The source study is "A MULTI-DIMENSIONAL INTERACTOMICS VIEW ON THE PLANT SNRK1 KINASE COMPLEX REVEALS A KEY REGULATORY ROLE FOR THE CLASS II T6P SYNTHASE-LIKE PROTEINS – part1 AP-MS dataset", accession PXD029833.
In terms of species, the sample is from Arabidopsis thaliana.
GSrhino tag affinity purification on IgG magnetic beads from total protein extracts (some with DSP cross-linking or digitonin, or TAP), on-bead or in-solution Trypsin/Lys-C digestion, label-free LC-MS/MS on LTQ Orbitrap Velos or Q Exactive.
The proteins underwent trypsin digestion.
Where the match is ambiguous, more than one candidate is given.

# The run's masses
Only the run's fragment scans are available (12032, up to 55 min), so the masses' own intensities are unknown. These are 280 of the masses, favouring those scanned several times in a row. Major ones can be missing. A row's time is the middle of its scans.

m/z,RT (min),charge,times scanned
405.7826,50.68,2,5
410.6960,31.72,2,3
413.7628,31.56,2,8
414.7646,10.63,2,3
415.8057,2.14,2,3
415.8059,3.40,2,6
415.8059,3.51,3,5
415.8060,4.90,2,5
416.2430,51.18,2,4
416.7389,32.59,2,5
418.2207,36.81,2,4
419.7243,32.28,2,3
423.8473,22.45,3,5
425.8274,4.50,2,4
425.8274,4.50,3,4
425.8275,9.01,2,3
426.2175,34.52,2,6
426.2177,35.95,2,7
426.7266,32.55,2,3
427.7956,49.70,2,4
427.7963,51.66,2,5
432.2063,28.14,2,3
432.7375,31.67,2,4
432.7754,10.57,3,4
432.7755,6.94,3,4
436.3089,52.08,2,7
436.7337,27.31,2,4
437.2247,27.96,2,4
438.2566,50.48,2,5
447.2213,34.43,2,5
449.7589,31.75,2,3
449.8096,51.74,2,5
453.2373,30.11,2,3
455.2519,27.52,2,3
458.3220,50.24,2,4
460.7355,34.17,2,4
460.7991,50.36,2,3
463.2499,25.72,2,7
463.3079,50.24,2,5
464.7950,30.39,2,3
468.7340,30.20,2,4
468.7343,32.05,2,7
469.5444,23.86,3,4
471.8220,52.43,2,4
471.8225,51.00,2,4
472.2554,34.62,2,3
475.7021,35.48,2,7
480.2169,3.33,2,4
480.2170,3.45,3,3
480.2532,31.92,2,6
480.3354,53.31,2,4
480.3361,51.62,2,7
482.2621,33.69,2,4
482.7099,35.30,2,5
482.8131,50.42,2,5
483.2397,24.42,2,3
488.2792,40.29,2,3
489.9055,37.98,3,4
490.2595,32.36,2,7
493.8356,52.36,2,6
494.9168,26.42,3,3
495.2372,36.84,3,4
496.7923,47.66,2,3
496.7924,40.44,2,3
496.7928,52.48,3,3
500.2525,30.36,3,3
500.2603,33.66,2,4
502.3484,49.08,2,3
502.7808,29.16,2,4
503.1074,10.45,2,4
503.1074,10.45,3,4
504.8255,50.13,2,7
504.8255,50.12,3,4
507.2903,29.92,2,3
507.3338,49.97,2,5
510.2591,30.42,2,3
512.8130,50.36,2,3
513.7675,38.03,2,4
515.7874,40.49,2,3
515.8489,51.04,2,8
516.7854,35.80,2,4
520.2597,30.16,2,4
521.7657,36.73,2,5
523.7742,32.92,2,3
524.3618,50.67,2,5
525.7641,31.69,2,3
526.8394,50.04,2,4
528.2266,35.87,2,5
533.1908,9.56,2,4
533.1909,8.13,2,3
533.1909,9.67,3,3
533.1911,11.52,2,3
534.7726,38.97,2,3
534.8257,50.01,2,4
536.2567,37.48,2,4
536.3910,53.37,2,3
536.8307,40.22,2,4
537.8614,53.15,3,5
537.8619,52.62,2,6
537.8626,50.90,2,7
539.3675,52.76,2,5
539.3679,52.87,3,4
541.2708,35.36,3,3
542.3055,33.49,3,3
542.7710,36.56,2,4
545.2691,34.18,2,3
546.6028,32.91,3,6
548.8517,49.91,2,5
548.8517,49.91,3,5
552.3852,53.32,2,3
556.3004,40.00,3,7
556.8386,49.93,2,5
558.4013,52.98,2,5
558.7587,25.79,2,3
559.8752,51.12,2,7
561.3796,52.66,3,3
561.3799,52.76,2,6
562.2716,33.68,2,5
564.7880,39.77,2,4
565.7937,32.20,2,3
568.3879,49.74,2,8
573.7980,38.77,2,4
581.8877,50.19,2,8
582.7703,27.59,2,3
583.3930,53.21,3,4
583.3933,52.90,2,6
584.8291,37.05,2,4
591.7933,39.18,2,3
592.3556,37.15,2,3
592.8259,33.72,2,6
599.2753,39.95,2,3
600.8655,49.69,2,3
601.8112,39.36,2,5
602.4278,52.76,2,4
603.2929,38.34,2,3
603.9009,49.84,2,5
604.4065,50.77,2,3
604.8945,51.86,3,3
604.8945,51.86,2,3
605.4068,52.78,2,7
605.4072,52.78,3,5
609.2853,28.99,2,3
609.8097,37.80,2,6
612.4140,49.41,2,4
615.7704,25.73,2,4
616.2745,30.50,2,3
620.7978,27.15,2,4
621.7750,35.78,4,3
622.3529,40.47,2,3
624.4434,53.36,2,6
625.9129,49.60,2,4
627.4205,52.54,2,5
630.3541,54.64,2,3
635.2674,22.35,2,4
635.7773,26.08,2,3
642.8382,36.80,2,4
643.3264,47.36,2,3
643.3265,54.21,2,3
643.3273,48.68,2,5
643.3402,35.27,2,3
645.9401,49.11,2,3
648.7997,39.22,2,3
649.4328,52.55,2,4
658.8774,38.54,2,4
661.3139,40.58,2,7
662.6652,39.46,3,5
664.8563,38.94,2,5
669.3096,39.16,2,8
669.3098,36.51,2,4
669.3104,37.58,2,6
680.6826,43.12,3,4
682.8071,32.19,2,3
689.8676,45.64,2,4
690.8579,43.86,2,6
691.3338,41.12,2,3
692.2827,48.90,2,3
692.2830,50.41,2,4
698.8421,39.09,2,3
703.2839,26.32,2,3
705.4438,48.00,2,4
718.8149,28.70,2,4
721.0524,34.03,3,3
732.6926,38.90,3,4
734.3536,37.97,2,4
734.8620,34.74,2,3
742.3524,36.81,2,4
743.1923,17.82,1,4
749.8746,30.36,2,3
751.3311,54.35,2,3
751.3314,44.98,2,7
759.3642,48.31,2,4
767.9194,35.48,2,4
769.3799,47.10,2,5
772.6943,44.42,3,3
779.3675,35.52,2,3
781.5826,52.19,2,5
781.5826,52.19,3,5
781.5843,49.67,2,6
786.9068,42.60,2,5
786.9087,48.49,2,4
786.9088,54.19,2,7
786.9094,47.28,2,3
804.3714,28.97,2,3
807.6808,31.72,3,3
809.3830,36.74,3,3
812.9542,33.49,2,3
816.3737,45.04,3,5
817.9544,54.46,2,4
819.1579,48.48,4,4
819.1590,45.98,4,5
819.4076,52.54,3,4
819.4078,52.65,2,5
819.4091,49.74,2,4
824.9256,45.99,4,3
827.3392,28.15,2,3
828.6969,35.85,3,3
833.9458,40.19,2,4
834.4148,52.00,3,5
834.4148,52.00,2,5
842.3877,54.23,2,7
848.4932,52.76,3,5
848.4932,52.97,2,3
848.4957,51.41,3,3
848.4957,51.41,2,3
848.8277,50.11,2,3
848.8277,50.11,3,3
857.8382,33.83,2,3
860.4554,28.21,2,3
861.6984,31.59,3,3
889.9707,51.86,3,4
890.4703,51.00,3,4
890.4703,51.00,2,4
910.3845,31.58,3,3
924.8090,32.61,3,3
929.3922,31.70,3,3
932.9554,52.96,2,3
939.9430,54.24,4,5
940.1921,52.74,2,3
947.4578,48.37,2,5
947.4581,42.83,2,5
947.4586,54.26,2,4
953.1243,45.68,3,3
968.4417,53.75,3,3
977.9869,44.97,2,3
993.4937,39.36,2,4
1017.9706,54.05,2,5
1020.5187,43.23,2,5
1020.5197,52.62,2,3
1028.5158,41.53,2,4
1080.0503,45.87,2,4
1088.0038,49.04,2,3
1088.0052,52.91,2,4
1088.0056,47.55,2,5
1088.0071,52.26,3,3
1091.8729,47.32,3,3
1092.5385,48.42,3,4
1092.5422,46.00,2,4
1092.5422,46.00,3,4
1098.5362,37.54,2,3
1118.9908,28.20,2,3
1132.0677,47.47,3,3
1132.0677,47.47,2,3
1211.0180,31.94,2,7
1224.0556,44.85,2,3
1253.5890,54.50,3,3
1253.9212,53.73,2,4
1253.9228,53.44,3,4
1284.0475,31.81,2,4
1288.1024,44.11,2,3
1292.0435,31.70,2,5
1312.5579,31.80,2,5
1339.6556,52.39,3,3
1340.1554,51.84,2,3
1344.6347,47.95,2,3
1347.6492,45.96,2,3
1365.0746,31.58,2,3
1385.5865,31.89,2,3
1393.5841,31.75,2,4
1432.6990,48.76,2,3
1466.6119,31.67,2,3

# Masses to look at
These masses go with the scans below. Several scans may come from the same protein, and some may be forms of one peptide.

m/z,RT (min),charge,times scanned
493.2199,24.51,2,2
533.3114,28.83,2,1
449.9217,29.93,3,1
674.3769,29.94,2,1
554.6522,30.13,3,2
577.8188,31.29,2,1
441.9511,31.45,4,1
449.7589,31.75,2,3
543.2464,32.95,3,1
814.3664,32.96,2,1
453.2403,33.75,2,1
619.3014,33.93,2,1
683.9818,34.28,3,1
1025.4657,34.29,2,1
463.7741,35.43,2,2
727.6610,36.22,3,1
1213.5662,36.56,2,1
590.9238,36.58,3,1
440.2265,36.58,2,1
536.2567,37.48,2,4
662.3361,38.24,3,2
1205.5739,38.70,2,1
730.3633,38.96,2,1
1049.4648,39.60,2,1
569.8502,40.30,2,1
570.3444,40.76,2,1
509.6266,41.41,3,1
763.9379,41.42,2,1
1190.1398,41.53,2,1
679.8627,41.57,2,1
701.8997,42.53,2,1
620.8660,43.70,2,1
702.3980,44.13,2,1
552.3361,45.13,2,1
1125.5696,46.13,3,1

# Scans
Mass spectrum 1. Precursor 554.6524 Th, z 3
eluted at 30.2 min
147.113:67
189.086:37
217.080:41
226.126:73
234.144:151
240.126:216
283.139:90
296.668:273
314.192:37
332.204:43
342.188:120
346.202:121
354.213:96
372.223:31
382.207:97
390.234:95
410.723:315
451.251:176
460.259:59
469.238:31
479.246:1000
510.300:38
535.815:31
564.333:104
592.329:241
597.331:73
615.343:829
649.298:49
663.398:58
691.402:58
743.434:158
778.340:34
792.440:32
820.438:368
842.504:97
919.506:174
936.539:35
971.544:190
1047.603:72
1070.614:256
Possible sequences:
1. RGQHIVEVKPQGVSK - very high, 99%
Peak annotations:
147.113	y1
234.144	y2
240.126	b4 2+
283.139	int PQG
296.668	b5 2+
314.192	a3
342.188	b3
346.202	b6 2+
354.213	int KPQ
372.223	y7 2+
382.207	int PQGV
390.234	y4
410.723	b7 2+
451.251	b8-H2O 2+
460.259	b8 2+
469.238	int PQGVS
479.246	b4
535.815	y10 2+
564.333	a5
592.329	b5
597.331	y6-H2O
615.343	y6
663.398	a6
691.402	b6
743.434	y7
792.440	a7
820.438	b7
842.504	y8
919.506	b8
971.544	y9
1047.603	b9
1070.614	y10

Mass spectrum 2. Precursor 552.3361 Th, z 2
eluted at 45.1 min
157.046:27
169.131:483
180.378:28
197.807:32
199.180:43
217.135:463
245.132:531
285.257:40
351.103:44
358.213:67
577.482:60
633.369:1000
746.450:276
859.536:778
Possible sequences:
1. LMILPTFLR - moderate, 80%
Peak annotations:
217.135	a2
245.132	b2
358.213	b3
633.369	y5
746.450	y6
859.536	y7

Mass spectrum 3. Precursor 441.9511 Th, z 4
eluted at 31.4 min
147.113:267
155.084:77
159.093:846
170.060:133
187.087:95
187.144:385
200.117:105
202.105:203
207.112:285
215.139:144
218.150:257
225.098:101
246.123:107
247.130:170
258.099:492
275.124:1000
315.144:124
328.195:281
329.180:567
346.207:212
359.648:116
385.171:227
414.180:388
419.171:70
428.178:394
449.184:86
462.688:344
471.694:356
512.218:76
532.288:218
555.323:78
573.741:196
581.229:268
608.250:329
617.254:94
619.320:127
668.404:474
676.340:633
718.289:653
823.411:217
Possible sequences:
1. HHQEADHSFGSWQAK - very high, 99%
Peak annotations:
147.113	y1
159.093	imm. W
218.150	y2
225.098	int HS
247.130	a2
275.124	b2
315.144	int WQ
328.195	y3-H2O
329.180	y3-NH3
346.207	y3
359.648	b6 2+
385.171	b3-H2O
419.171	b7-H2O 2+
428.178	b7 2+
462.688	b8-H2O 2+
471.694	b8 2+
532.288	y4
573.741	b10 2+
608.250	b11-H2O 2+
617.254	b11 2+
619.320	y5
676.340	y6
718.289	b6
823.411	y7

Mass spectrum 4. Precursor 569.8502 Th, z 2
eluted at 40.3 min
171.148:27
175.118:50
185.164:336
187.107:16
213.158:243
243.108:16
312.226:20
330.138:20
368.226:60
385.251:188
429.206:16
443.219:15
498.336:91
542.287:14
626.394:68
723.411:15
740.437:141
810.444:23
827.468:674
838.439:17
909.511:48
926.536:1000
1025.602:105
Possible sequences:
1. IVVSNQLPLR - very high, 99%
Peak annotations:
175.118	y1
185.164	a2
187.107	int VS
213.158	b2
243.108	int NQ
312.226	b3
330.138	int SNQ
368.226	y3-NH3
385.251	y3
429.206	int VSNQ
443.219	int SNQL
498.336	y4
626.394	y5
723.411	y6-NH3
740.437	y6
810.444	y7-NH3
827.468	y7
909.511	y8-NH3
926.536	y8
1025.602	y9

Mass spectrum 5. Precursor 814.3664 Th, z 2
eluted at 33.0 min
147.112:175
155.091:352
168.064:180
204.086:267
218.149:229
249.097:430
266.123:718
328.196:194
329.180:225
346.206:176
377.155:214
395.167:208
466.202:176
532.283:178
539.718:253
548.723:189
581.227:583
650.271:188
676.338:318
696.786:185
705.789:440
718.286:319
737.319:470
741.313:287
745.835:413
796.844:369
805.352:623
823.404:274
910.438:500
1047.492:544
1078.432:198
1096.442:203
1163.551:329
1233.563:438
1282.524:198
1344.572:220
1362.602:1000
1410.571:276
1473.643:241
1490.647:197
Relative to scan 3, this peptide measures about 137.06 Da lighter. Shared peaks include that scan's y1, y2, y3, y4, y6 and y7. Shifted by that mass, divided by the ion's charge: that scan's b6 to 581.227 (b5 here), b11 2+ to 548.723 (b10 2+ here).
Possible sequences:
1. HQEADHSFGSWQAK - very high, 99%
Peak annotations:
147.112	y1
218.149	y2
249.097	b2-NH3
266.123	b2
328.196	y3-H2O
329.180	y3-NH3
346.206	y3
377.155	b3-H2O
395.167	b3
466.202	b4
532.283	y4
539.718	b10-H2O 2+
548.723	b10 2+
581.227	b5
676.338	y6
696.786	b12-H2O 2+
705.789	b12 2+
718.286	b6
737.319	y13-NH3 2+
741.313	b13 2+
745.835	y13 2+
805.352	precursor-H2O 2+
823.404	y7
910.438	y8
1047.492	y9
1078.432	b10-H2O
1096.442	b10
1233.563	y11
1282.524	b11
1344.572	y12-H2O
1362.602	y12
1410.571	b12
1473.643	y13-NH3
1490.647	y13

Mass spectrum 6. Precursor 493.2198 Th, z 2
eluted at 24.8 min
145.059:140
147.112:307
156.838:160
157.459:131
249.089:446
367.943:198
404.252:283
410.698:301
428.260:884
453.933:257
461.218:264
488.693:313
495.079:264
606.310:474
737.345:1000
Possible sequences:
1. M(ox)TMSDKEK - very high, 98%
Peak annotations:
147.112	y1
249.089	b2
404.252	y3
410.698	y7-H2O 2+
461.218	precursor-CH4SO 2+
606.310	y5
737.345	y6

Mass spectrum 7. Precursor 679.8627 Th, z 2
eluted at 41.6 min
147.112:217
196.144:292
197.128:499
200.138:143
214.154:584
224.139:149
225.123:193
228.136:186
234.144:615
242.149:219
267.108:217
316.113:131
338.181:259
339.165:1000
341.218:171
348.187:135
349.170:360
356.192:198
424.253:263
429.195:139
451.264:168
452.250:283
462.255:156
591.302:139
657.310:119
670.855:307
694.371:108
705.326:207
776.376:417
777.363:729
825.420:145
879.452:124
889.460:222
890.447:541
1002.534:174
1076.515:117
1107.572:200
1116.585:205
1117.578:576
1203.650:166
Possible sequences:
1. QINLIADEIN(deam)SK - very high, 98%
Peak annotations:
147.112	y1
200.138	int IN-CO
214.154	a2
224.139	b2-H2O
225.123	b2-NH3
228.136	int IN
234.144	y2
242.149	b2
316.113	int ADE
338.181	b3-H2O
339.165	b3-NH3
341.218	int INL
349.170	y3
356.192	b3
429.195	int IADE
451.264	b4-H2O
452.250	b4-NH3
462.255	y4
591.302	y5
670.855	precursor-H2O 2+
777.363	y7
879.452	b8-H2O
890.447	y8
1107.572	b10-H2O
1117.578	y10

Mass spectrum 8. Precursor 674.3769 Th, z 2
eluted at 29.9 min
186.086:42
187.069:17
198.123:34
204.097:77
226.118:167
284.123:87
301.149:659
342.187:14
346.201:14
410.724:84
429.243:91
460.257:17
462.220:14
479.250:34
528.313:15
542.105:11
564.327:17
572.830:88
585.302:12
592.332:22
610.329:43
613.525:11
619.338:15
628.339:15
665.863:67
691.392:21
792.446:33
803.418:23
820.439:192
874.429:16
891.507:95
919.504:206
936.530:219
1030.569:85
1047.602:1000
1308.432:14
Against scan 1, the neutral mass is about 314.20 Da lighter. Recurring here: scan 1's b5, b6, b6 2+, b7, b7 2+, b8, b8 2+ and b9. Shifted by that mass: scan 1's y6 to 301.149 (y3 here), y7 to 429.243 (y4 here), y8 to 528.313 (y5 here).
Possible sequences:
1. RGQHIVEVKPQG - very high, 99%
Peak annotations:
186.086	y2-H2O
187.069	y2-NH3
198.123	int PQ-CO
204.097	y2
226.118	int PQ
284.123	y3-NH3
301.149	y3
342.187	b3
346.201	b6 2+
410.724	b7 2+
429.243	y4
460.257	b8 2+
462.220	b4-NH3
479.250	b4
528.313	y5
572.830	b10 2+
592.332	b5
665.863	precursor-NH3 2+
691.392	b6
792.446	a7
803.418	b7-NH3
820.439	b7
891.507	a8
919.504	b8
1030.569	b9-NH3
1047.602	b9

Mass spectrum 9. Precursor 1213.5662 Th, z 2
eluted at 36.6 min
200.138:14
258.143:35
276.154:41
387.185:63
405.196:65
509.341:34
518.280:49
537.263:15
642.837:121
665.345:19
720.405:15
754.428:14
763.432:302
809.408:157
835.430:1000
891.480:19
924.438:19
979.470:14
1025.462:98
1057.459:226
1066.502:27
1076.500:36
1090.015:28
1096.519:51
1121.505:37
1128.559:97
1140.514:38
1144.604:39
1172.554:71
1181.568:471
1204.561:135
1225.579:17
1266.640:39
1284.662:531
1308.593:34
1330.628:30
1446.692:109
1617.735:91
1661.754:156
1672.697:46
Possible sequences:
1. IAKPVMNHYM(ox)EATDGSFIEEK - very high, 99%
Peak annotations:
258.143	y2-H2O
276.154	y2
387.185	y3-H2O
405.196	y3
509.341	b5
518.280	y4
665.345	y5
754.428	b7
809.408	y7
891.480	b8
924.438	y8
1025.462	y9
1057.459	y18 2+
1096.519	y10
1121.505	y19 2+
1140.514	b20 2+
1181.568	precursor-CH4SO 2+
1204.561	precursor-H2O 2+
1308.593	y12-CH4SO
1330.628	b11
1617.735	b14
1672.697	y14

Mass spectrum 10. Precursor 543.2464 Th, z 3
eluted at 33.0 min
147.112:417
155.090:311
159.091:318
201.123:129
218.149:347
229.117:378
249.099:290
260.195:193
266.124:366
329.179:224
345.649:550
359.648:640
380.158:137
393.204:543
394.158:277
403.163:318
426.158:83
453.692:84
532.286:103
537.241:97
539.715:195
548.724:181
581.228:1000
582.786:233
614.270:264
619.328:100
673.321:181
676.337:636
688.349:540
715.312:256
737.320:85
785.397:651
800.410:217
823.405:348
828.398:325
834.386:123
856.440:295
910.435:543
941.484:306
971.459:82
The same neutral mass as scan 5, in a different charge state and at about the same time. Shared peaks include that scan's b5, b10 2+, y1, y2, y4, y6, y7 and y8.
Possible sequences:
1. HQEADHSFGSWQAK - very high, 99%
Peak annotations:
147.112	y1
159.091	imm. W
201.123	y2-NH3
218.149	y2
249.099	b2-NH3
266.124	b2
329.179	y3-NH3
359.648	b6 2+
394.158	b7-H2O 2+
403.163	b7 2+
532.286	y4
537.241	precursor-H2O 3+
539.715	b10-H2O 2+
548.724	b10 2+
581.228	b5
676.337	y6
737.320	y13-NH3 2+
823.405	y7
910.435	y8

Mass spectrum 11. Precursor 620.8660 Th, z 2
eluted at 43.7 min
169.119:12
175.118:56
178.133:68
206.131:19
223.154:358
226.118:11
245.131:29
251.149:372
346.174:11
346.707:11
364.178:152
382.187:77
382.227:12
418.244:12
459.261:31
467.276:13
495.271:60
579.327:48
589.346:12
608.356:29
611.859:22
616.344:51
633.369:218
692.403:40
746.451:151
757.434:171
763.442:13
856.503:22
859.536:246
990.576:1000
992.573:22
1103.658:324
Possible sequences:
1. HLMILPTFLR - very high, 99%
Peak annotations:
175.118	y1
223.154	a2
245.131	int LM
251.149	b2
346.174	int PTF
364.178	b3-H2O
382.187	b3
418.244	y3-NH3
459.261	int LPTF
467.276	a4
495.271	b4
608.356	b5
611.859	precursor-H2O 2+
616.344	y5-NH3
633.369	y5
746.451	y6
859.536	y7
990.576	y8
1103.658	y9

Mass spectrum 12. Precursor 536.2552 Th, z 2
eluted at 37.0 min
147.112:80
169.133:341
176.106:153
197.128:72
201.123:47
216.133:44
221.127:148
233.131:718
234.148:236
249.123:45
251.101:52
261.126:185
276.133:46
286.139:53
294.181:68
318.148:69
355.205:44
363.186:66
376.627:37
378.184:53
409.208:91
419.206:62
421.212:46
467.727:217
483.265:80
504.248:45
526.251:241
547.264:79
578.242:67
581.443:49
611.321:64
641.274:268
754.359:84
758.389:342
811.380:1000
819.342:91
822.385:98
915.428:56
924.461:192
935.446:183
Possible sequences:
1. M(ox)LGLDYESK - very high, 99%
Peak annotations:
147.112	y1
197.128	b2-CH4SO
216.133	y2-H2O
233.131	a2
234.148	y2
261.126	b2
286.139	int GLD
318.148	b3
363.186	y3
526.251	y4
641.274	y5
754.359	y6
811.380	y7
924.461	y8

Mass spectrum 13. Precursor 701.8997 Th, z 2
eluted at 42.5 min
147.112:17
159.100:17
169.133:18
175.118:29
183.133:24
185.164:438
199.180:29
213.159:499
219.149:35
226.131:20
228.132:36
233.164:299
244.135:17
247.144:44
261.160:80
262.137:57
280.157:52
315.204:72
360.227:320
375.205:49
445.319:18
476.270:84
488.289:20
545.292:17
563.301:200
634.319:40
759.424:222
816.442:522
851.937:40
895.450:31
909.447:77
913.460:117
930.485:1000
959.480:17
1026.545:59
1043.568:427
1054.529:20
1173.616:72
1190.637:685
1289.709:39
Possible sequences:
1. IVFINGPVSTLDK - very high, 99%
Peak annotations:
147.112	y1
185.164	a2
213.159	b2
219.149	int VF-CO
228.132	int IN
233.164	int FI-CO
247.144	int VF
261.160	int FI
262.137	y2
360.227	b3
476.270	y4
545.292	y5-H2O
563.301	y5
759.424	y7
816.442	y8
913.460	y9-NH3
930.485	y9
1026.545	y10-NH3
1043.568	y10
1173.616	y11-NH3
1190.637	y11
1289.709	y12

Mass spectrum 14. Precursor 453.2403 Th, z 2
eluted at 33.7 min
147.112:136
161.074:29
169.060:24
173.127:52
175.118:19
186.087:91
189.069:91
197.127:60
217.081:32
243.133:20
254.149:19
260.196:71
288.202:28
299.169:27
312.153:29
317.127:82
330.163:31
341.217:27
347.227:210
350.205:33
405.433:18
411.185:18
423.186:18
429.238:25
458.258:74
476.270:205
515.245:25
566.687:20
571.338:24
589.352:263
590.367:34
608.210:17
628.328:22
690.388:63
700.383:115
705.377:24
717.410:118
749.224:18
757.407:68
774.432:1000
Possible sequences:
1. MGQIESIK - very high, 99%
Peak annotations:
147.112	y1
161.074	a2
186.087	int GQ
189.069	b2
217.081	int ES
243.133	int IE
260.196	y2
299.169	int GQI
312.153	int IES-H2O
317.127	b3
330.163	int IES
347.227	y3
350.205	y6-H2O 2+
458.258	y4-H2O
476.270	y4
571.338	y5-H2O
589.352	y5
700.383	y6-NH3
717.410	y6
757.407	y7-NH3
774.432	y7

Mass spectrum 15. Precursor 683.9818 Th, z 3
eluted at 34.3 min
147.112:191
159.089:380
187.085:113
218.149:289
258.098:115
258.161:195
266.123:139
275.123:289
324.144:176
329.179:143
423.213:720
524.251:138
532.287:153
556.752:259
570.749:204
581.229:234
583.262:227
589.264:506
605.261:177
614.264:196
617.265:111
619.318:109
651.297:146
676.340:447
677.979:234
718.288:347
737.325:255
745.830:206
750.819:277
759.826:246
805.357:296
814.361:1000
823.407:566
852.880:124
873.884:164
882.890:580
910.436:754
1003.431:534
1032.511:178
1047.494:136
Relative to scan 3, the neutral mass is about 285.15 Da heavier. Shared peaks include that scan's y1, y2, y4, y5, y6 and y7. Shifted by that mass, divided by the ion's charge: scan 3's b6 to 1003.431 (b8 here), b7 2+ to 570.749 (b9 2+ here), b8 2+ to 614.264 (b10 2+ here), b11 2+ to 759.826 (b13 2+ here).
Possible sequences:
1. VWHHQEADHSFGSWQAK - very high, 99%
Peak annotations:
147.112	y1
159.089	imm. W
218.149	y2
258.161	a2
266.123	int HQ
275.123	int HH
324.144	int WH
329.179	y3-NH3
423.213	b3
524.251	y9 2+
532.287	y4
570.749	b9 2+
589.264	int WHHQ
605.261	b10-H2O 2+
614.264	b10 2+
619.318	y5
676.340	y6
677.979	precursor-H2O 3+
737.325	y13-NH3 2+
745.830	y13 2+
750.819	b13-H2O 2+
759.826	b13 2+
805.357	y14-H2O 2+
814.361	y14 2+
823.407	y7
873.884	y15-H2O 2+
882.890	y15 2+
910.436	y8
1003.431	b8
1047.494	y9

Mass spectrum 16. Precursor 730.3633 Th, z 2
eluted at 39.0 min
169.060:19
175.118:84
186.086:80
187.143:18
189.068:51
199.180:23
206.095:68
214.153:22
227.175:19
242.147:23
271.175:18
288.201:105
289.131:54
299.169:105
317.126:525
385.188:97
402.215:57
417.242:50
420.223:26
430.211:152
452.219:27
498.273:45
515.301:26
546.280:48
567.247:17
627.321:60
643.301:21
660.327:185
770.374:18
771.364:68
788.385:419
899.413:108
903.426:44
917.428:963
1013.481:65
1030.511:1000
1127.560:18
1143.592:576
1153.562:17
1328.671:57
Possible sequences:
1. MGQLLEQNEELR - very high, 99%
Peak annotations:
175.118	y1
186.086	int GQ
189.068	b2
199.180	int LL-CO
214.153	int QL-CO
227.175	int LL
242.147	int QL
271.175	y2-NH3
288.201	y2
289.131	a3
299.169	int GQL
317.126	b3
402.215	a4
417.242	y3
430.211	b4
546.280	y4
627.321	y10-H2O 2+
643.301	y5-NH3
660.327	y5
770.374	y6-H2O
771.364	y6-NH3
788.385	y6
899.413	y7-H2O
917.428	y7
1013.481	y8-NH3
1030.511	y8
1143.592	y9
1328.671	y11

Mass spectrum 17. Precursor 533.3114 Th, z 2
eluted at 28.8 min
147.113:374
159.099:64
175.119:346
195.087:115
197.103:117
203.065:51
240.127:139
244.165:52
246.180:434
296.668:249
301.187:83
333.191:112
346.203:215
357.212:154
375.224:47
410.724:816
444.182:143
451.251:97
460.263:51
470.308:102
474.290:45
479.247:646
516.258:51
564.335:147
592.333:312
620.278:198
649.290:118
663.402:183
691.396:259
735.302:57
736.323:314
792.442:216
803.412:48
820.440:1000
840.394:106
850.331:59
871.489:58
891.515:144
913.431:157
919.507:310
Against scan 8, the neutral mass is about 282.13 Da lighter. Recurring here: that scan's b4, b5, b6, b6 2+, b7, b7 2+, b8 and b8 2+. Shifted by that mass: that scan's y4 to 147.113 (y1 here), y5 to 246.180 (y2 here).
Possible sequences:
1. RGQHIVEVK - very high, 99%
Peak annotations:
147.113	y1
197.103	b2-NH3
240.127	b4 2+
246.180	y2
296.668	b5 2+
346.203	b6 2+
357.212	y3-H2O
375.224	y3
410.724	b7 2+
451.251	b8-H2O 2+
460.263	b8 2+
474.290	y4
479.247	b4
564.335	a5
592.333	b5
663.402	a6
691.396	b6
792.442	a7
803.412	b7-NH3
820.440	b7
891.515	y8-H2O
919.507	b8

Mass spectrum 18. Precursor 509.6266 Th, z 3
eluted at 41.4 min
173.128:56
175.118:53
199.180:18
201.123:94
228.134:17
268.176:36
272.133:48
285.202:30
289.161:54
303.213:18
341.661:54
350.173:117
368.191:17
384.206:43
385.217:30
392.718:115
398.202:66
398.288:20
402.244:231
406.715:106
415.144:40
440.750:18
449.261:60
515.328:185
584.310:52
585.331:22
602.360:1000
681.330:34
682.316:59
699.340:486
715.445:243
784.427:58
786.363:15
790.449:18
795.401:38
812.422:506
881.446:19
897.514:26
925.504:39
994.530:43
Possible sequences:
1. KRPSDDLISLLNR - very high, 99%
Peak annotations:
173.128	int IS-CO
175.118	y1
201.123	int IS
228.134	int LN
268.176	b2-NH3
272.133	y2-NH3
285.202	b2
289.161	y2
341.661	b6-NH3 2+
350.173	b6 2+
385.217	y3-NH3
398.202	b7-NH3 2+
402.244	y3
406.715	b7 2+
415.144	int PSDD
515.328	y4
584.310	b5
585.331	y5-NH3
602.360	y5
681.330	b6-H2O
682.316	b6-NH3
699.340	b6
715.445	y6
784.427	a7
795.401	b7-NH3
812.422	b7
897.514	a8
925.504	b8
994.530	b9-H2O

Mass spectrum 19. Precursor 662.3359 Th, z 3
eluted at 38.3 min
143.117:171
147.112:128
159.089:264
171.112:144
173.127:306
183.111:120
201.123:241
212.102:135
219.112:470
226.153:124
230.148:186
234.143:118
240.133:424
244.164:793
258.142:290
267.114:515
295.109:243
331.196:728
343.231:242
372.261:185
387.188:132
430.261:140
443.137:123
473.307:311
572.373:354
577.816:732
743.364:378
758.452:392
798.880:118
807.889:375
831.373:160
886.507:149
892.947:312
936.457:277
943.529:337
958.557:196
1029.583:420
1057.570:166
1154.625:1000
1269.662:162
Possible sequences:
1. LSGLETDDPNGGAWVTKPK - very high, 99%
Peak annotations:
143.117	int GL-CO
147.112	y1
159.089	imm. W
171.112	int GL
173.127	a2
183.111	b2-H2O
201.123	b2
212.102	int PN
226.153	y2-H2O
230.148	a3
240.133	b3-H2O
244.164	y2
258.142	b3
372.261	y3
387.188	int SGLE
473.307	y4
572.373	y5
577.816	y11 2+
743.364	y14 2+
758.452	y6
798.880	y15-H2O 2+
807.889	y15 2+
831.373	b8
886.507	y8
892.947	y17 2+
936.457	y18 2+
943.529	y9
1057.570	y10
1154.625	y11
1269.662	y12

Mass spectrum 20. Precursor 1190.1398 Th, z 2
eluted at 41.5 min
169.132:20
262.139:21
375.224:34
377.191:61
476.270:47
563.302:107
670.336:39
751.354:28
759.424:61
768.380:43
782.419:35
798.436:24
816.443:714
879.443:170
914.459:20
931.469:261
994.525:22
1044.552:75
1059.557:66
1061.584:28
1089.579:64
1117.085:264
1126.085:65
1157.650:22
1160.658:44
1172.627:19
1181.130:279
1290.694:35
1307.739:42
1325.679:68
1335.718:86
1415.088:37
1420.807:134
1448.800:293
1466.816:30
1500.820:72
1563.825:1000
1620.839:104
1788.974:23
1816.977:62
Relative to scan 13, this peptide measures about 976.48 Da heavier. Shared peaks include that scan's y2, y4, y5, y7 and y8.
Possible sequences:
1. YGRPGGYKPIVFIN(deam)GPVSTLDK - very high, 99%
Peak annotations:
262.139	y2
375.224	y3
377.191	b3
476.270	y4
563.302	y5
751.354	b7
759.424	y7
782.419	b14 2+
798.436	y8-H2O
816.443	y8
879.443	b8
931.469	y9
1044.552	y10
1061.584	a10
1089.579	b10
1117.085	b21 2+
1181.130	precursor-H2O 2+
1290.694	y12
1335.718	b12
1420.807	a13
1448.800	b13
1500.820	y14
1563.825	b14
1620.839	b15
1788.974	a17
1816.977	b17

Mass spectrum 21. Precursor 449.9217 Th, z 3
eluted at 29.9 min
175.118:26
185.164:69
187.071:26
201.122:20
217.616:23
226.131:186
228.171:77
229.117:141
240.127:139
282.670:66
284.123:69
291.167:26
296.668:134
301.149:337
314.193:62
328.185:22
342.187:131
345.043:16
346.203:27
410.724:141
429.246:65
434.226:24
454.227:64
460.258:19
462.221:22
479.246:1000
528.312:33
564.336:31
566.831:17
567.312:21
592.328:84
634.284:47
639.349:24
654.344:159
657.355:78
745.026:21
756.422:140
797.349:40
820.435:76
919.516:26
Same neutral mass as scan 8, in a different charge state and at about the same time. Recurring here: scan 8's b6 2+, b7, b7 2+, b8, b8 2+, y3, y4 and y5.
Possible sequences:
1. RGQHIVEVKPQG - very high, 99%
Peak annotations:
187.071	y2-NH3
201.122	int VE-CO
228.171	int VK
229.117	int VE
240.127	b4 2+
284.123	y3-NH3
296.668	b5 2+
301.149	y3
314.193	a3
328.185	int VEV
342.187	b3
346.203	b6 2+
410.724	b7 2+
429.246	y4
460.258	b8 2+
462.221	b4-NH3
479.246	b4
528.312	y5
564.336	a5
592.328	b5
639.349	y6-H2O
657.355	y6
756.422	y7
820.435	b7
919.516	b8

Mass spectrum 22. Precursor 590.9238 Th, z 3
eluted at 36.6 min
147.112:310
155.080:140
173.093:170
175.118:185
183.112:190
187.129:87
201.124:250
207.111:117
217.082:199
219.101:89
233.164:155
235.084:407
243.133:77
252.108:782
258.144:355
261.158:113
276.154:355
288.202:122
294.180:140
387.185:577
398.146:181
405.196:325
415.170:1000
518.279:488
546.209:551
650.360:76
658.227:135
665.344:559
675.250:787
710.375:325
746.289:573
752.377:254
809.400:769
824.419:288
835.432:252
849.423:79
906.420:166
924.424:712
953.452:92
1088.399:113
Compared with scan 9, the neutral mass is about 655.37 Da lighter. The peaks in common include scan 9's y2, y3, y4, y5, y7 and y8. Moved by the same mass: that scan's b11 to 675.250 (b5 here).
Possible sequences:
1. NHYMEATDGSFIEEK - very high, 99%
Peak annotations:
147.112	y1
217.082	int TD
233.164	int FI-CO
235.084	b2-NH3
243.133	int IE
252.108	b2
258.144	y2-H2O
261.158	int FI
276.154	y2
387.185	y3-H2O
398.146	b3-NH3
405.196	y3
415.170	b3
518.279	y4
546.209	b4
658.227	b5-NH3
665.344	y5
675.250	b5
746.289	b6
752.377	y6
809.400	y7
906.420	y8-H2O
924.424	y8
1088.399	b10-H2O

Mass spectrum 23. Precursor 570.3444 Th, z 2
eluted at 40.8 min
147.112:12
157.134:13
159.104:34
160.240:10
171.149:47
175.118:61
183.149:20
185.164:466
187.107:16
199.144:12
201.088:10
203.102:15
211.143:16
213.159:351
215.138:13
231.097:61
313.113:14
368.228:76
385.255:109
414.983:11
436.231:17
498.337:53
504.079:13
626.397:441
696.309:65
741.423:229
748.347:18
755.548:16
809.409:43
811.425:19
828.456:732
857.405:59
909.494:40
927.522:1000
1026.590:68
Relative to scan 4, this peptide measures about 0.99 Da heavier. The peaks in common include scan 4's b2, y1, y3, y4 and y5. Moved by the same mass: that scan's y6 to 741.423, y7 to 828.456, y8 to 927.522, y9 to 1026.590.
Possible sequences:
1. IVVSN(deam)QLPLR - very high, 98%
Peak annotations:
171.149	int VV-CO
175.118	y1
183.149	int LP-CO
185.164	a2
187.107	int VS
199.144	int VV
211.143	int LP
213.159	b2
368.228	y3-NH3
385.255	y3
498.337	y4
626.397	y5
741.423	y6
811.425	y7-NH3
828.456	y7
927.522	y8
1026.590	y9

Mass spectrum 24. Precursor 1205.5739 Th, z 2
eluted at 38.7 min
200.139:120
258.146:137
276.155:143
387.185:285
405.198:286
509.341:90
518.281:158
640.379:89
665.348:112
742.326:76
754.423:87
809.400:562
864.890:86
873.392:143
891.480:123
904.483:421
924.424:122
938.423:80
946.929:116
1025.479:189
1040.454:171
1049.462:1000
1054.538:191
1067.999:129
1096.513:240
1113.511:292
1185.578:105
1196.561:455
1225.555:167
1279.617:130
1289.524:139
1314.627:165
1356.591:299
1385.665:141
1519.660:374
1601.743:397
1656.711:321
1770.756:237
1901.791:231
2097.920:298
Against scan 9, the neutral mass is about 15.98 Da lighter. Recurring here: scan 9's y2, y3, y4, y5, y7, y8, y9 and y10. Moved by the same mass, divided by the ion's charge: scan 9's b11 to 1314.627, b14 to 1601.743, y14 to 1656.711, y18 2+ to 1049.462, y19 2+ to 1113.511.
Possible sequences:
1. IAKPVMNHYMEATDGSFIEEK - very high, 99%
Peak annotations:
200.139	int AK
258.146	y2-H2O
276.155	y2
387.185	y3-H2O
405.198	y3
509.341	b5
518.281	y4
640.379	b6
665.348	y5
742.326	int PVMNHY
754.423	b7
809.400	y7
864.890	b16-NH3 2+
873.392	b16 2+
891.480	b8
924.424	y8
938.423	b17-NH3 2+
946.929	b17 2+
1025.479	y9
1040.454	y18-H2O 2+
1049.462	y18 2+
1054.538	b9
1067.999	b19 2+
1096.513	y10
1113.511	y19 2+
1185.578	b10
1196.561	precursor-H2O 2+
1225.555	y11
1314.627	b11
1356.591	y12
1385.665	b12
1519.660	y13
1601.743	b14
1656.711	y14
1770.756	y15
1901.791	y16
2097.920	y18

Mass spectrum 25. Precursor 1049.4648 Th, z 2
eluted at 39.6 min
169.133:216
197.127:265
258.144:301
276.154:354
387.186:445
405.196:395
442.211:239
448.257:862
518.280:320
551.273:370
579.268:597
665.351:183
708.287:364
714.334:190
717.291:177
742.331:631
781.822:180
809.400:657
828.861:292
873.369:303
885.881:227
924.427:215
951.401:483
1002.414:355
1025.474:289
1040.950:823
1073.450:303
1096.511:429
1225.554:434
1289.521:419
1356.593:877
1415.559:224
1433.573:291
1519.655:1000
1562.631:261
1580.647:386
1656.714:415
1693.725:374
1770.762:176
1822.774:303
Compared with scan 24, the neutral mass is about 312.22 Da lighter. Recurring here: that scan's y8, y9, y10, y11, y12, y13, y14 and y15. Moved by the same mass: that scan's b5 to 197.127 (b2 here), b7 to 442.211 (b4 here), b8 to 579.268 (b5 here), b9 to 742.331 (b6 here), b10 to 873.369 (b7 here).
Possible sequences:
1. PVMNHYMEATDGSFIEEK - very high, 99%
Peak annotations:
169.133	a2
197.127	b2
258.144	y2-H2O
276.154	y2
387.186	y3-H2O
405.196	y3
442.211	b4
518.280	y4
551.273	a5
579.268	b5
665.351	y5
708.287	b13-H2O 2+
714.334	a6
717.291	b13 2+
742.331	b6
781.822	b14-H2O 2+
809.400	y7
828.861	y14 2+
873.369	b7
885.881	y15 2+
924.427	y8
951.401	y16 2+
1002.414	b8
1025.474	y9
1040.950	precursor-NH3 2+
1073.450	b9
1096.511	y10
1225.554	y11
1289.521	b11
1356.593	y12
1415.559	b13-H2O
1433.573	b13
1519.655	y13
1562.631	b14-H2O
1580.647	b14
1656.714	y14
1693.725	b15
1770.762	y15
1822.774	b16

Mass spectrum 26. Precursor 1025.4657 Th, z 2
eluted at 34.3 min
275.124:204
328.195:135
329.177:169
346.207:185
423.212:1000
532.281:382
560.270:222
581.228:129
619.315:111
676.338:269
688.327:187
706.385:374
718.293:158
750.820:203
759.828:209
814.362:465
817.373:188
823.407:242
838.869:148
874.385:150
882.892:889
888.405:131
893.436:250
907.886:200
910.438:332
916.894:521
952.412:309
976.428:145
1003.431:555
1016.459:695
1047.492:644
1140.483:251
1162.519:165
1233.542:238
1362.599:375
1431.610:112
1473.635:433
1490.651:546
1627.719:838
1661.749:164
Same neutral mass as scan 15, at another charge and at about the same time. Recurring here: scan 15's y4, y5, y6, y7, y8, y9, y14 2+ and y15 2+.
Possible sequences:
1. VWHHQEADHSFGSWQAK - very high, 99%
Peak annotations:
275.124	int HH
328.195	y3-H2O
329.177	y3-NH3
346.207	y3
423.212	b3
532.281	y4
560.270	b4
619.315	y5
676.338	y6
688.327	b5
750.820	b13-H2O 2+
759.828	b13 2+
814.362	y14 2+
817.373	b6
823.407	y7
874.385	y15-NH3 2+
882.892	y15 2+
888.405	b7
907.886	b15-H2O 2+
910.438	y8
916.894	b15 2+
952.412	b16 2+
1003.431	b8
1016.459	precursor-H2O 2+
1047.492	y9
1140.483	b9
1162.519	y10
1362.599	y12
1431.610	b12
1473.635	y13-NH3
1490.651	y13
1627.719	y14

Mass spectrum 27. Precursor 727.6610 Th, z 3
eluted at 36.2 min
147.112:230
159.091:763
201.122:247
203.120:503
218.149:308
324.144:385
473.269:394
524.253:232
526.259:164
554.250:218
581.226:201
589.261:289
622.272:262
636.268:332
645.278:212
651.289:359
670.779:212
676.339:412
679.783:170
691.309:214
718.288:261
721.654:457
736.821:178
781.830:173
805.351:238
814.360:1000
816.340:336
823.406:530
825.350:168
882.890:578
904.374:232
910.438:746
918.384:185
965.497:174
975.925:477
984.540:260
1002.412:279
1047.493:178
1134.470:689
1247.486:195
Against scan 15, the neutral mass is about 131.04 Da heavier. Recurring here: that scan's y2, y6, y7, y8, y9, y9 2+, y14 2+ and y15 2+. Moved by the same mass, divided by the ion's charge: that scan's b3 to 554.250 (b4 here), b8 to 1134.470 (b9 here), b9 2+ to 636.268 (b10 2+ here), b10 2+ to 679.783 (b11 2+ here), b13 2+ to 825.350 (b14 2+ here).
Possible sequences:
1. MVWHHQEADHSFGSWQAK - very high, 99%
Peak annotations:
147.112	y1
159.091	imm. W
201.122	y2-NH3
203.120	a2
218.149	y2
324.144	int WH
524.253	y9 2+
526.259	a4
554.250	b4
589.261	int WHHQ
636.268	b10 2+
670.779	b11-H2O 2+
676.339	y6
679.783	b11 2+
691.309	b5
721.654	precursor-H2O 3+
736.821	y13-H2O 2+
781.830	b13 2+
805.351	y14-H2O 2+
814.360	y14 2+
816.340	b14-H2O 2+
823.406	y7
825.350	b14 2+
882.890	y15 2+
910.438	y8
918.384	b15 2+
975.925	y16 2+
1002.412	b8-NH3
1047.493	y9
1134.470	b9

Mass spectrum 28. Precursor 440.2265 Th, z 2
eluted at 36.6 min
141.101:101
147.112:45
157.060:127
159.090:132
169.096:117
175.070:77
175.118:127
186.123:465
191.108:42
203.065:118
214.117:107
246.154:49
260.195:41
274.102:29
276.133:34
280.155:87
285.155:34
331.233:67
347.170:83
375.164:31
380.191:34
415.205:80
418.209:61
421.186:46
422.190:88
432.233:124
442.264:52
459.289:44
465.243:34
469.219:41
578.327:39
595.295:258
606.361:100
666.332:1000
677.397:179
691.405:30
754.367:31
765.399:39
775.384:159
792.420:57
Possible sequences:
1. NVAYWAR - very high, 99%
Peak annotations:
159.090	imm. W
175.118	y1
186.123	a2
214.117	b2
246.154	y2
285.155	b3
415.205	y3-NH3
421.186	int AYW
432.233	y3
595.295	y4
666.332	y5
765.399	y6

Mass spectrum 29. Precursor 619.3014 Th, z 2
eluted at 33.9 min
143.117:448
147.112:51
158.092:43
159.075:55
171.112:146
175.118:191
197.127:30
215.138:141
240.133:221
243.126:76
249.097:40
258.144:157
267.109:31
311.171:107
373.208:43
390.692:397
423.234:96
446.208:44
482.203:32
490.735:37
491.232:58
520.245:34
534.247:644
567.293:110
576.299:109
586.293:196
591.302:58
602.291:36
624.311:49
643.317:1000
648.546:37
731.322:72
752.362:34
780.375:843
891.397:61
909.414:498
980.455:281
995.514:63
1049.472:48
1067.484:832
Possible sequences:
1. GISAEHGYFTR - very high, 99%
Peak annotations:
143.117	a2
158.092	y1-NH3
159.075	int SA
171.112	b2
175.118	y1
240.133	b3-H2O
249.097	int EH-H2O
258.144	b3
267.109	int EH
311.171	b4-H2O
390.692	y6 2+
423.234	y3
446.208	y7-H2O 2+
490.735	y8 2+
534.247	y9 2+
586.293	y4
643.317	y5
780.375	y6
909.414	y7
980.455	y8
1049.472	y9-H2O
1067.484	y9

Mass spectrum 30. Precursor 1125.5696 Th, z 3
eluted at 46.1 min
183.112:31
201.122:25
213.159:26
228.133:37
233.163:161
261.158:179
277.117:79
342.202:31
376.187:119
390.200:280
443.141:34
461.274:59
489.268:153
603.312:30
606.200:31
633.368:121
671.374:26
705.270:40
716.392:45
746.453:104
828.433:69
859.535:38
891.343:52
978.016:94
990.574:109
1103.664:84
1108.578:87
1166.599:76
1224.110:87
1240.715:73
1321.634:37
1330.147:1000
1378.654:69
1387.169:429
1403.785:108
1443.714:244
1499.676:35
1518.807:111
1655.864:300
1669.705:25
Against scan 11, the neutral mass is about 2133.97 Da heavier. The peaks in common include that scan's y5, y6, y7, y8 and y9.
Possible sequences:
1. IFEVLNPDDDYVWIHDYHLMILPTFLR - very high, 99%
Peak annotations:
213.159	int VL
228.133	int LN
233.163	a2
261.158	b2
277.117	int FE
342.202	int EVL
376.187	int FEV
390.200	b3
443.141	int PDDD
461.274	a4
489.268	b4
606.200	int PDDDY
633.368	y5
705.270	int PDDDYV
716.392	b6
746.453	y6
828.433	y13 2+
859.535	y7
978.016	y15 2+
990.574	y8
1103.664	y9
1166.599	y18 2+
1224.110	y19 2+
1240.715	y10
1321.634	y21-NH3 2+
1330.147	y21 2+
1378.654	y22-NH3 2+
1387.169	y22 2+
1403.785	y11
1443.714	y23 2+
1518.807	y12
1655.864	y13

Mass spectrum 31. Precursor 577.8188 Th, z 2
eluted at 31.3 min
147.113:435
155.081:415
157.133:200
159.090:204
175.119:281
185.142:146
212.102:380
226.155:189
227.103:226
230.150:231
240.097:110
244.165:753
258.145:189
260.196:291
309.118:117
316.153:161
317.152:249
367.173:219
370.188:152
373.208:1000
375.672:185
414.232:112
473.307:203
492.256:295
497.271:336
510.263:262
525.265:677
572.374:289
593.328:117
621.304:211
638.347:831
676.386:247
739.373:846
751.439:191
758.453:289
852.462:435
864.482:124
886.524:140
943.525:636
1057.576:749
Compared with scan 19, this peptide measures about 830.36 Da lighter. The peaks in common include that scan's y1, y2, y4, y5, y6, y9 and y10.
Possible sequences:
1. PNGGAWVTKPK - very high, 99%
Peak annotations:
147.113	y1
159.090	imm. W
212.102	b2
226.155	y2-H2O
244.165	y2
309.118	b4-NH3
473.307	y4
572.374	y5
758.453	y6
943.525	y9
1057.576	y10

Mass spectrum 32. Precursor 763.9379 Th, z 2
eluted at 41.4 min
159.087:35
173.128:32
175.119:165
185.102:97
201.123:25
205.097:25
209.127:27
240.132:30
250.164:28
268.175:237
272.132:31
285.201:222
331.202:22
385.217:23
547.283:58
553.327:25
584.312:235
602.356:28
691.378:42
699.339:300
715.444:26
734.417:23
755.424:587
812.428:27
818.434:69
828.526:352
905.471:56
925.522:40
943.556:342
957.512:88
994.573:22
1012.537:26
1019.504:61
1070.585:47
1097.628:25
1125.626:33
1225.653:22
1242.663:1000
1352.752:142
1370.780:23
Same neutral mass as scan 18, at another charge and at about the same time. The peaks in common include scan 18's b2, b5, b6, b7, y1, y5 and y6.
Possible sequences:
1. KRPSDDLISLLNR - very high, 99%
Peak annotations:
173.128	int IS-CO
175.119	y1
201.123	int IS
268.175	b2-NH3
272.132	y2-NH3
285.201	b2
385.217	y3-NH3
584.312	b5
602.356	y5
691.378	y12-NH3 2+
699.339	b6
715.444	y6
755.424	precursor-NH3 2+
812.428	b7
828.526	y7
943.556	y8
1012.537	b9
1097.628	a10
1125.626	b10
1225.653	y11-NH3
1242.663	y11
1352.752	b12

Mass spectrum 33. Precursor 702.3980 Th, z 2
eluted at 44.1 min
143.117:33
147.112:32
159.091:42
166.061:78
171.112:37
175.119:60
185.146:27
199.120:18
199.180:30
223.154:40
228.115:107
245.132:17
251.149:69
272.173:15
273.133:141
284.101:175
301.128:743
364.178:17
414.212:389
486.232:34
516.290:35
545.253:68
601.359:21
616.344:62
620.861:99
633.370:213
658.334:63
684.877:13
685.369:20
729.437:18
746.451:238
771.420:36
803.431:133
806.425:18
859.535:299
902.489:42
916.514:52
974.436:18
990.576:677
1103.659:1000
Against scan 11, this peptide measures about 163.06 Da heavier. Recurring here: that scan's y1, y5, y6, y7, y8 and y9. Moved by the same mass: that scan's b2 to 414.212 (b3 here), b3 to 545.253 (b4 here), b4 to 658.334 (b5 here), b5 to 771.420 (b6 here).
Possible sequences:
1. YHLMILPTFLR - very high, 99%
Peak annotations:
175.119	y1
223.154	int HL-CO
245.132	int LM
251.149	int HL
273.133	a2
301.128	b2
414.212	b3
545.253	b4
616.344	y5-NH3
620.861	y10 2+
633.370	y5
658.334	b5
746.451	y6
771.420	b6
859.535	y7
990.576	y8
1103.659	y9

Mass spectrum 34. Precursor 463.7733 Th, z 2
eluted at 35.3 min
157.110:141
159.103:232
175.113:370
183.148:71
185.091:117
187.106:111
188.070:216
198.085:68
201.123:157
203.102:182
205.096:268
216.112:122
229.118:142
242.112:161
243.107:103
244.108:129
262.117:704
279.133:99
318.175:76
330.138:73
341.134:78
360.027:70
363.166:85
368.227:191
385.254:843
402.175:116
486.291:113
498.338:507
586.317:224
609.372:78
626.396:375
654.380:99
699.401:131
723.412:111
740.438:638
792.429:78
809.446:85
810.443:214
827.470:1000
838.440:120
Relative to scan 4, the neutral mass is about 212.15 Da lighter. The peaks in common include that scan's y3, y4, y5, y6 and y7.
Possible sequences:
1. VSNQLPLR - very high, 99%
Peak annotations:
187.106	b2
243.107	int NQ
330.138	int SNQ
368.227	y3-NH3
385.254	y3
498.338	y4
609.372	y5-NH3
626.396	y5
723.412	y6-NH3
740.438	y6
810.443	y7-NH3
827.470	y7

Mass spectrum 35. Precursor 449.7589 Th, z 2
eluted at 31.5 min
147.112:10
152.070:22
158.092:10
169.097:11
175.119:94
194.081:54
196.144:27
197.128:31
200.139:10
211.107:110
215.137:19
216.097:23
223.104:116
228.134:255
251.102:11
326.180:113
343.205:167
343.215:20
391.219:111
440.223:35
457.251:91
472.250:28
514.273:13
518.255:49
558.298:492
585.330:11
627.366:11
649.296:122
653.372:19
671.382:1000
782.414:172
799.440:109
Possible sequences:
1. VQITNPAR - very high, 99%
Peak annotations:
158.092	y1-NH3
169.097	int PA
175.119	y1
197.128	int IT-H2O
200.139	a2
211.107	b2-NH3
215.137	int IT
216.097	int TN
228.134	b2
326.180	y3-NH3
343.205	y3
391.219	y7-H2O 2+
440.223	y4-NH3
457.251	y4
558.298	y5
671.382	y6
782.414	y7-NH3
799.440	y7

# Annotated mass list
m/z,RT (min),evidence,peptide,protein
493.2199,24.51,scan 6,M(ox)TMSDKEK,TPS11
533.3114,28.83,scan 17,RGQHIVEVK,TPS11 (or a close relative)
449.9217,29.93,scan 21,RGQHIVEVKPQG,TPS11 (or a close relative)
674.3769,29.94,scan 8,RGQHIVEVKPQG,TPS11 (or a close relative)
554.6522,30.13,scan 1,RGQHIVEVKPQGVSK,TPS11 (or a close relative)
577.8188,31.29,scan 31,PNGGAWVTKPK,TPS11
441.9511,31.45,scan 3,HHQEADHSFGSWQAK,TPS11
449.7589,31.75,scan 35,VQITNPAR,TPS11
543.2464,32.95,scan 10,HQEADHSFGSWQAK,TPS11
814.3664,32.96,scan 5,HQEADHSFGSWQAK,TPS11
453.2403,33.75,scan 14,MGQIESIK,TPS11
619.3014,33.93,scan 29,GISAEHGYFTR,TPS11
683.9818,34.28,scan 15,VWHHQEADHSFGSWQAK,TPS11
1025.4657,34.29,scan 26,VWHHQEADHSFGSWQAK,TPS11
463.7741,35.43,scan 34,VSNQLPLR,TPS11
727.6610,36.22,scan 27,MVWHHQEADHSFGSWQAK,TPS11
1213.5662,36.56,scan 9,IAKPVMNHYM(ox)EATDGSFIEEK,TPS11
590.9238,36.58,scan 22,NHYMEATDGSFIEEK,TPS11
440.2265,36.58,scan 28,NVAYWAR,TPS11
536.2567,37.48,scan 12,M(ox)LGLDYESK,TPS11 (or a close relative)
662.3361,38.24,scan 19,LSGLETDDPNGGAWVTKPK,TPS11
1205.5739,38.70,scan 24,IAKPVMNHYMEATDGSFIEEK,TPS11
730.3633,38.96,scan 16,MGQLLEQNEELR,TPS11
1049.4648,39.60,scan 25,PVMNHYMEATDGSFIEEK,TPS11
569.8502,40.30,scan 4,IVVSNQLPLR,TPS11
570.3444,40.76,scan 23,IVVSN(deam)QLPLR,TPS11
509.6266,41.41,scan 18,KRPSDDLISLLNR,TPS11
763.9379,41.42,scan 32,KRPSDDLISLLNR,TPS11
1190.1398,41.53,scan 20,YGRPGGYKPIVFIN(deam)GPVSTLDK,a variant or close relative of TPS11
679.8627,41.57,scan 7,QINLIADEIN(deam)SK,TPS11
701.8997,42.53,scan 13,IVFINGPVSTLDK,TPS11
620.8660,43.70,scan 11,HLMILPTFLR,TPS11
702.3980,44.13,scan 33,YHLMILPTFLR,TPS11
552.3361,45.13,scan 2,LMILPTFLR (uncertain),"TPS11, if the peptide is right"
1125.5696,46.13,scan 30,IFEVLNPDDDYVWIHDYHLMILPTFLR,TPS11

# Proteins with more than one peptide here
- Scans 1, 3, 4, 5, 6, 7, 8, 9, 10, 11, 12, 13, 14, 15, 16, 17, 18, 19, 20, 21, 22, 23, 24, 25, 26, 27, 28, 29, 30, 31, 32, 33, 34 and 35: 28 peptides of Probable alpha,alpha-trehalose-phosphate synthase [UDP-forming] 11 (TPS11, Q9ZV48) or of its close relatives. Scan 2 may belong here too.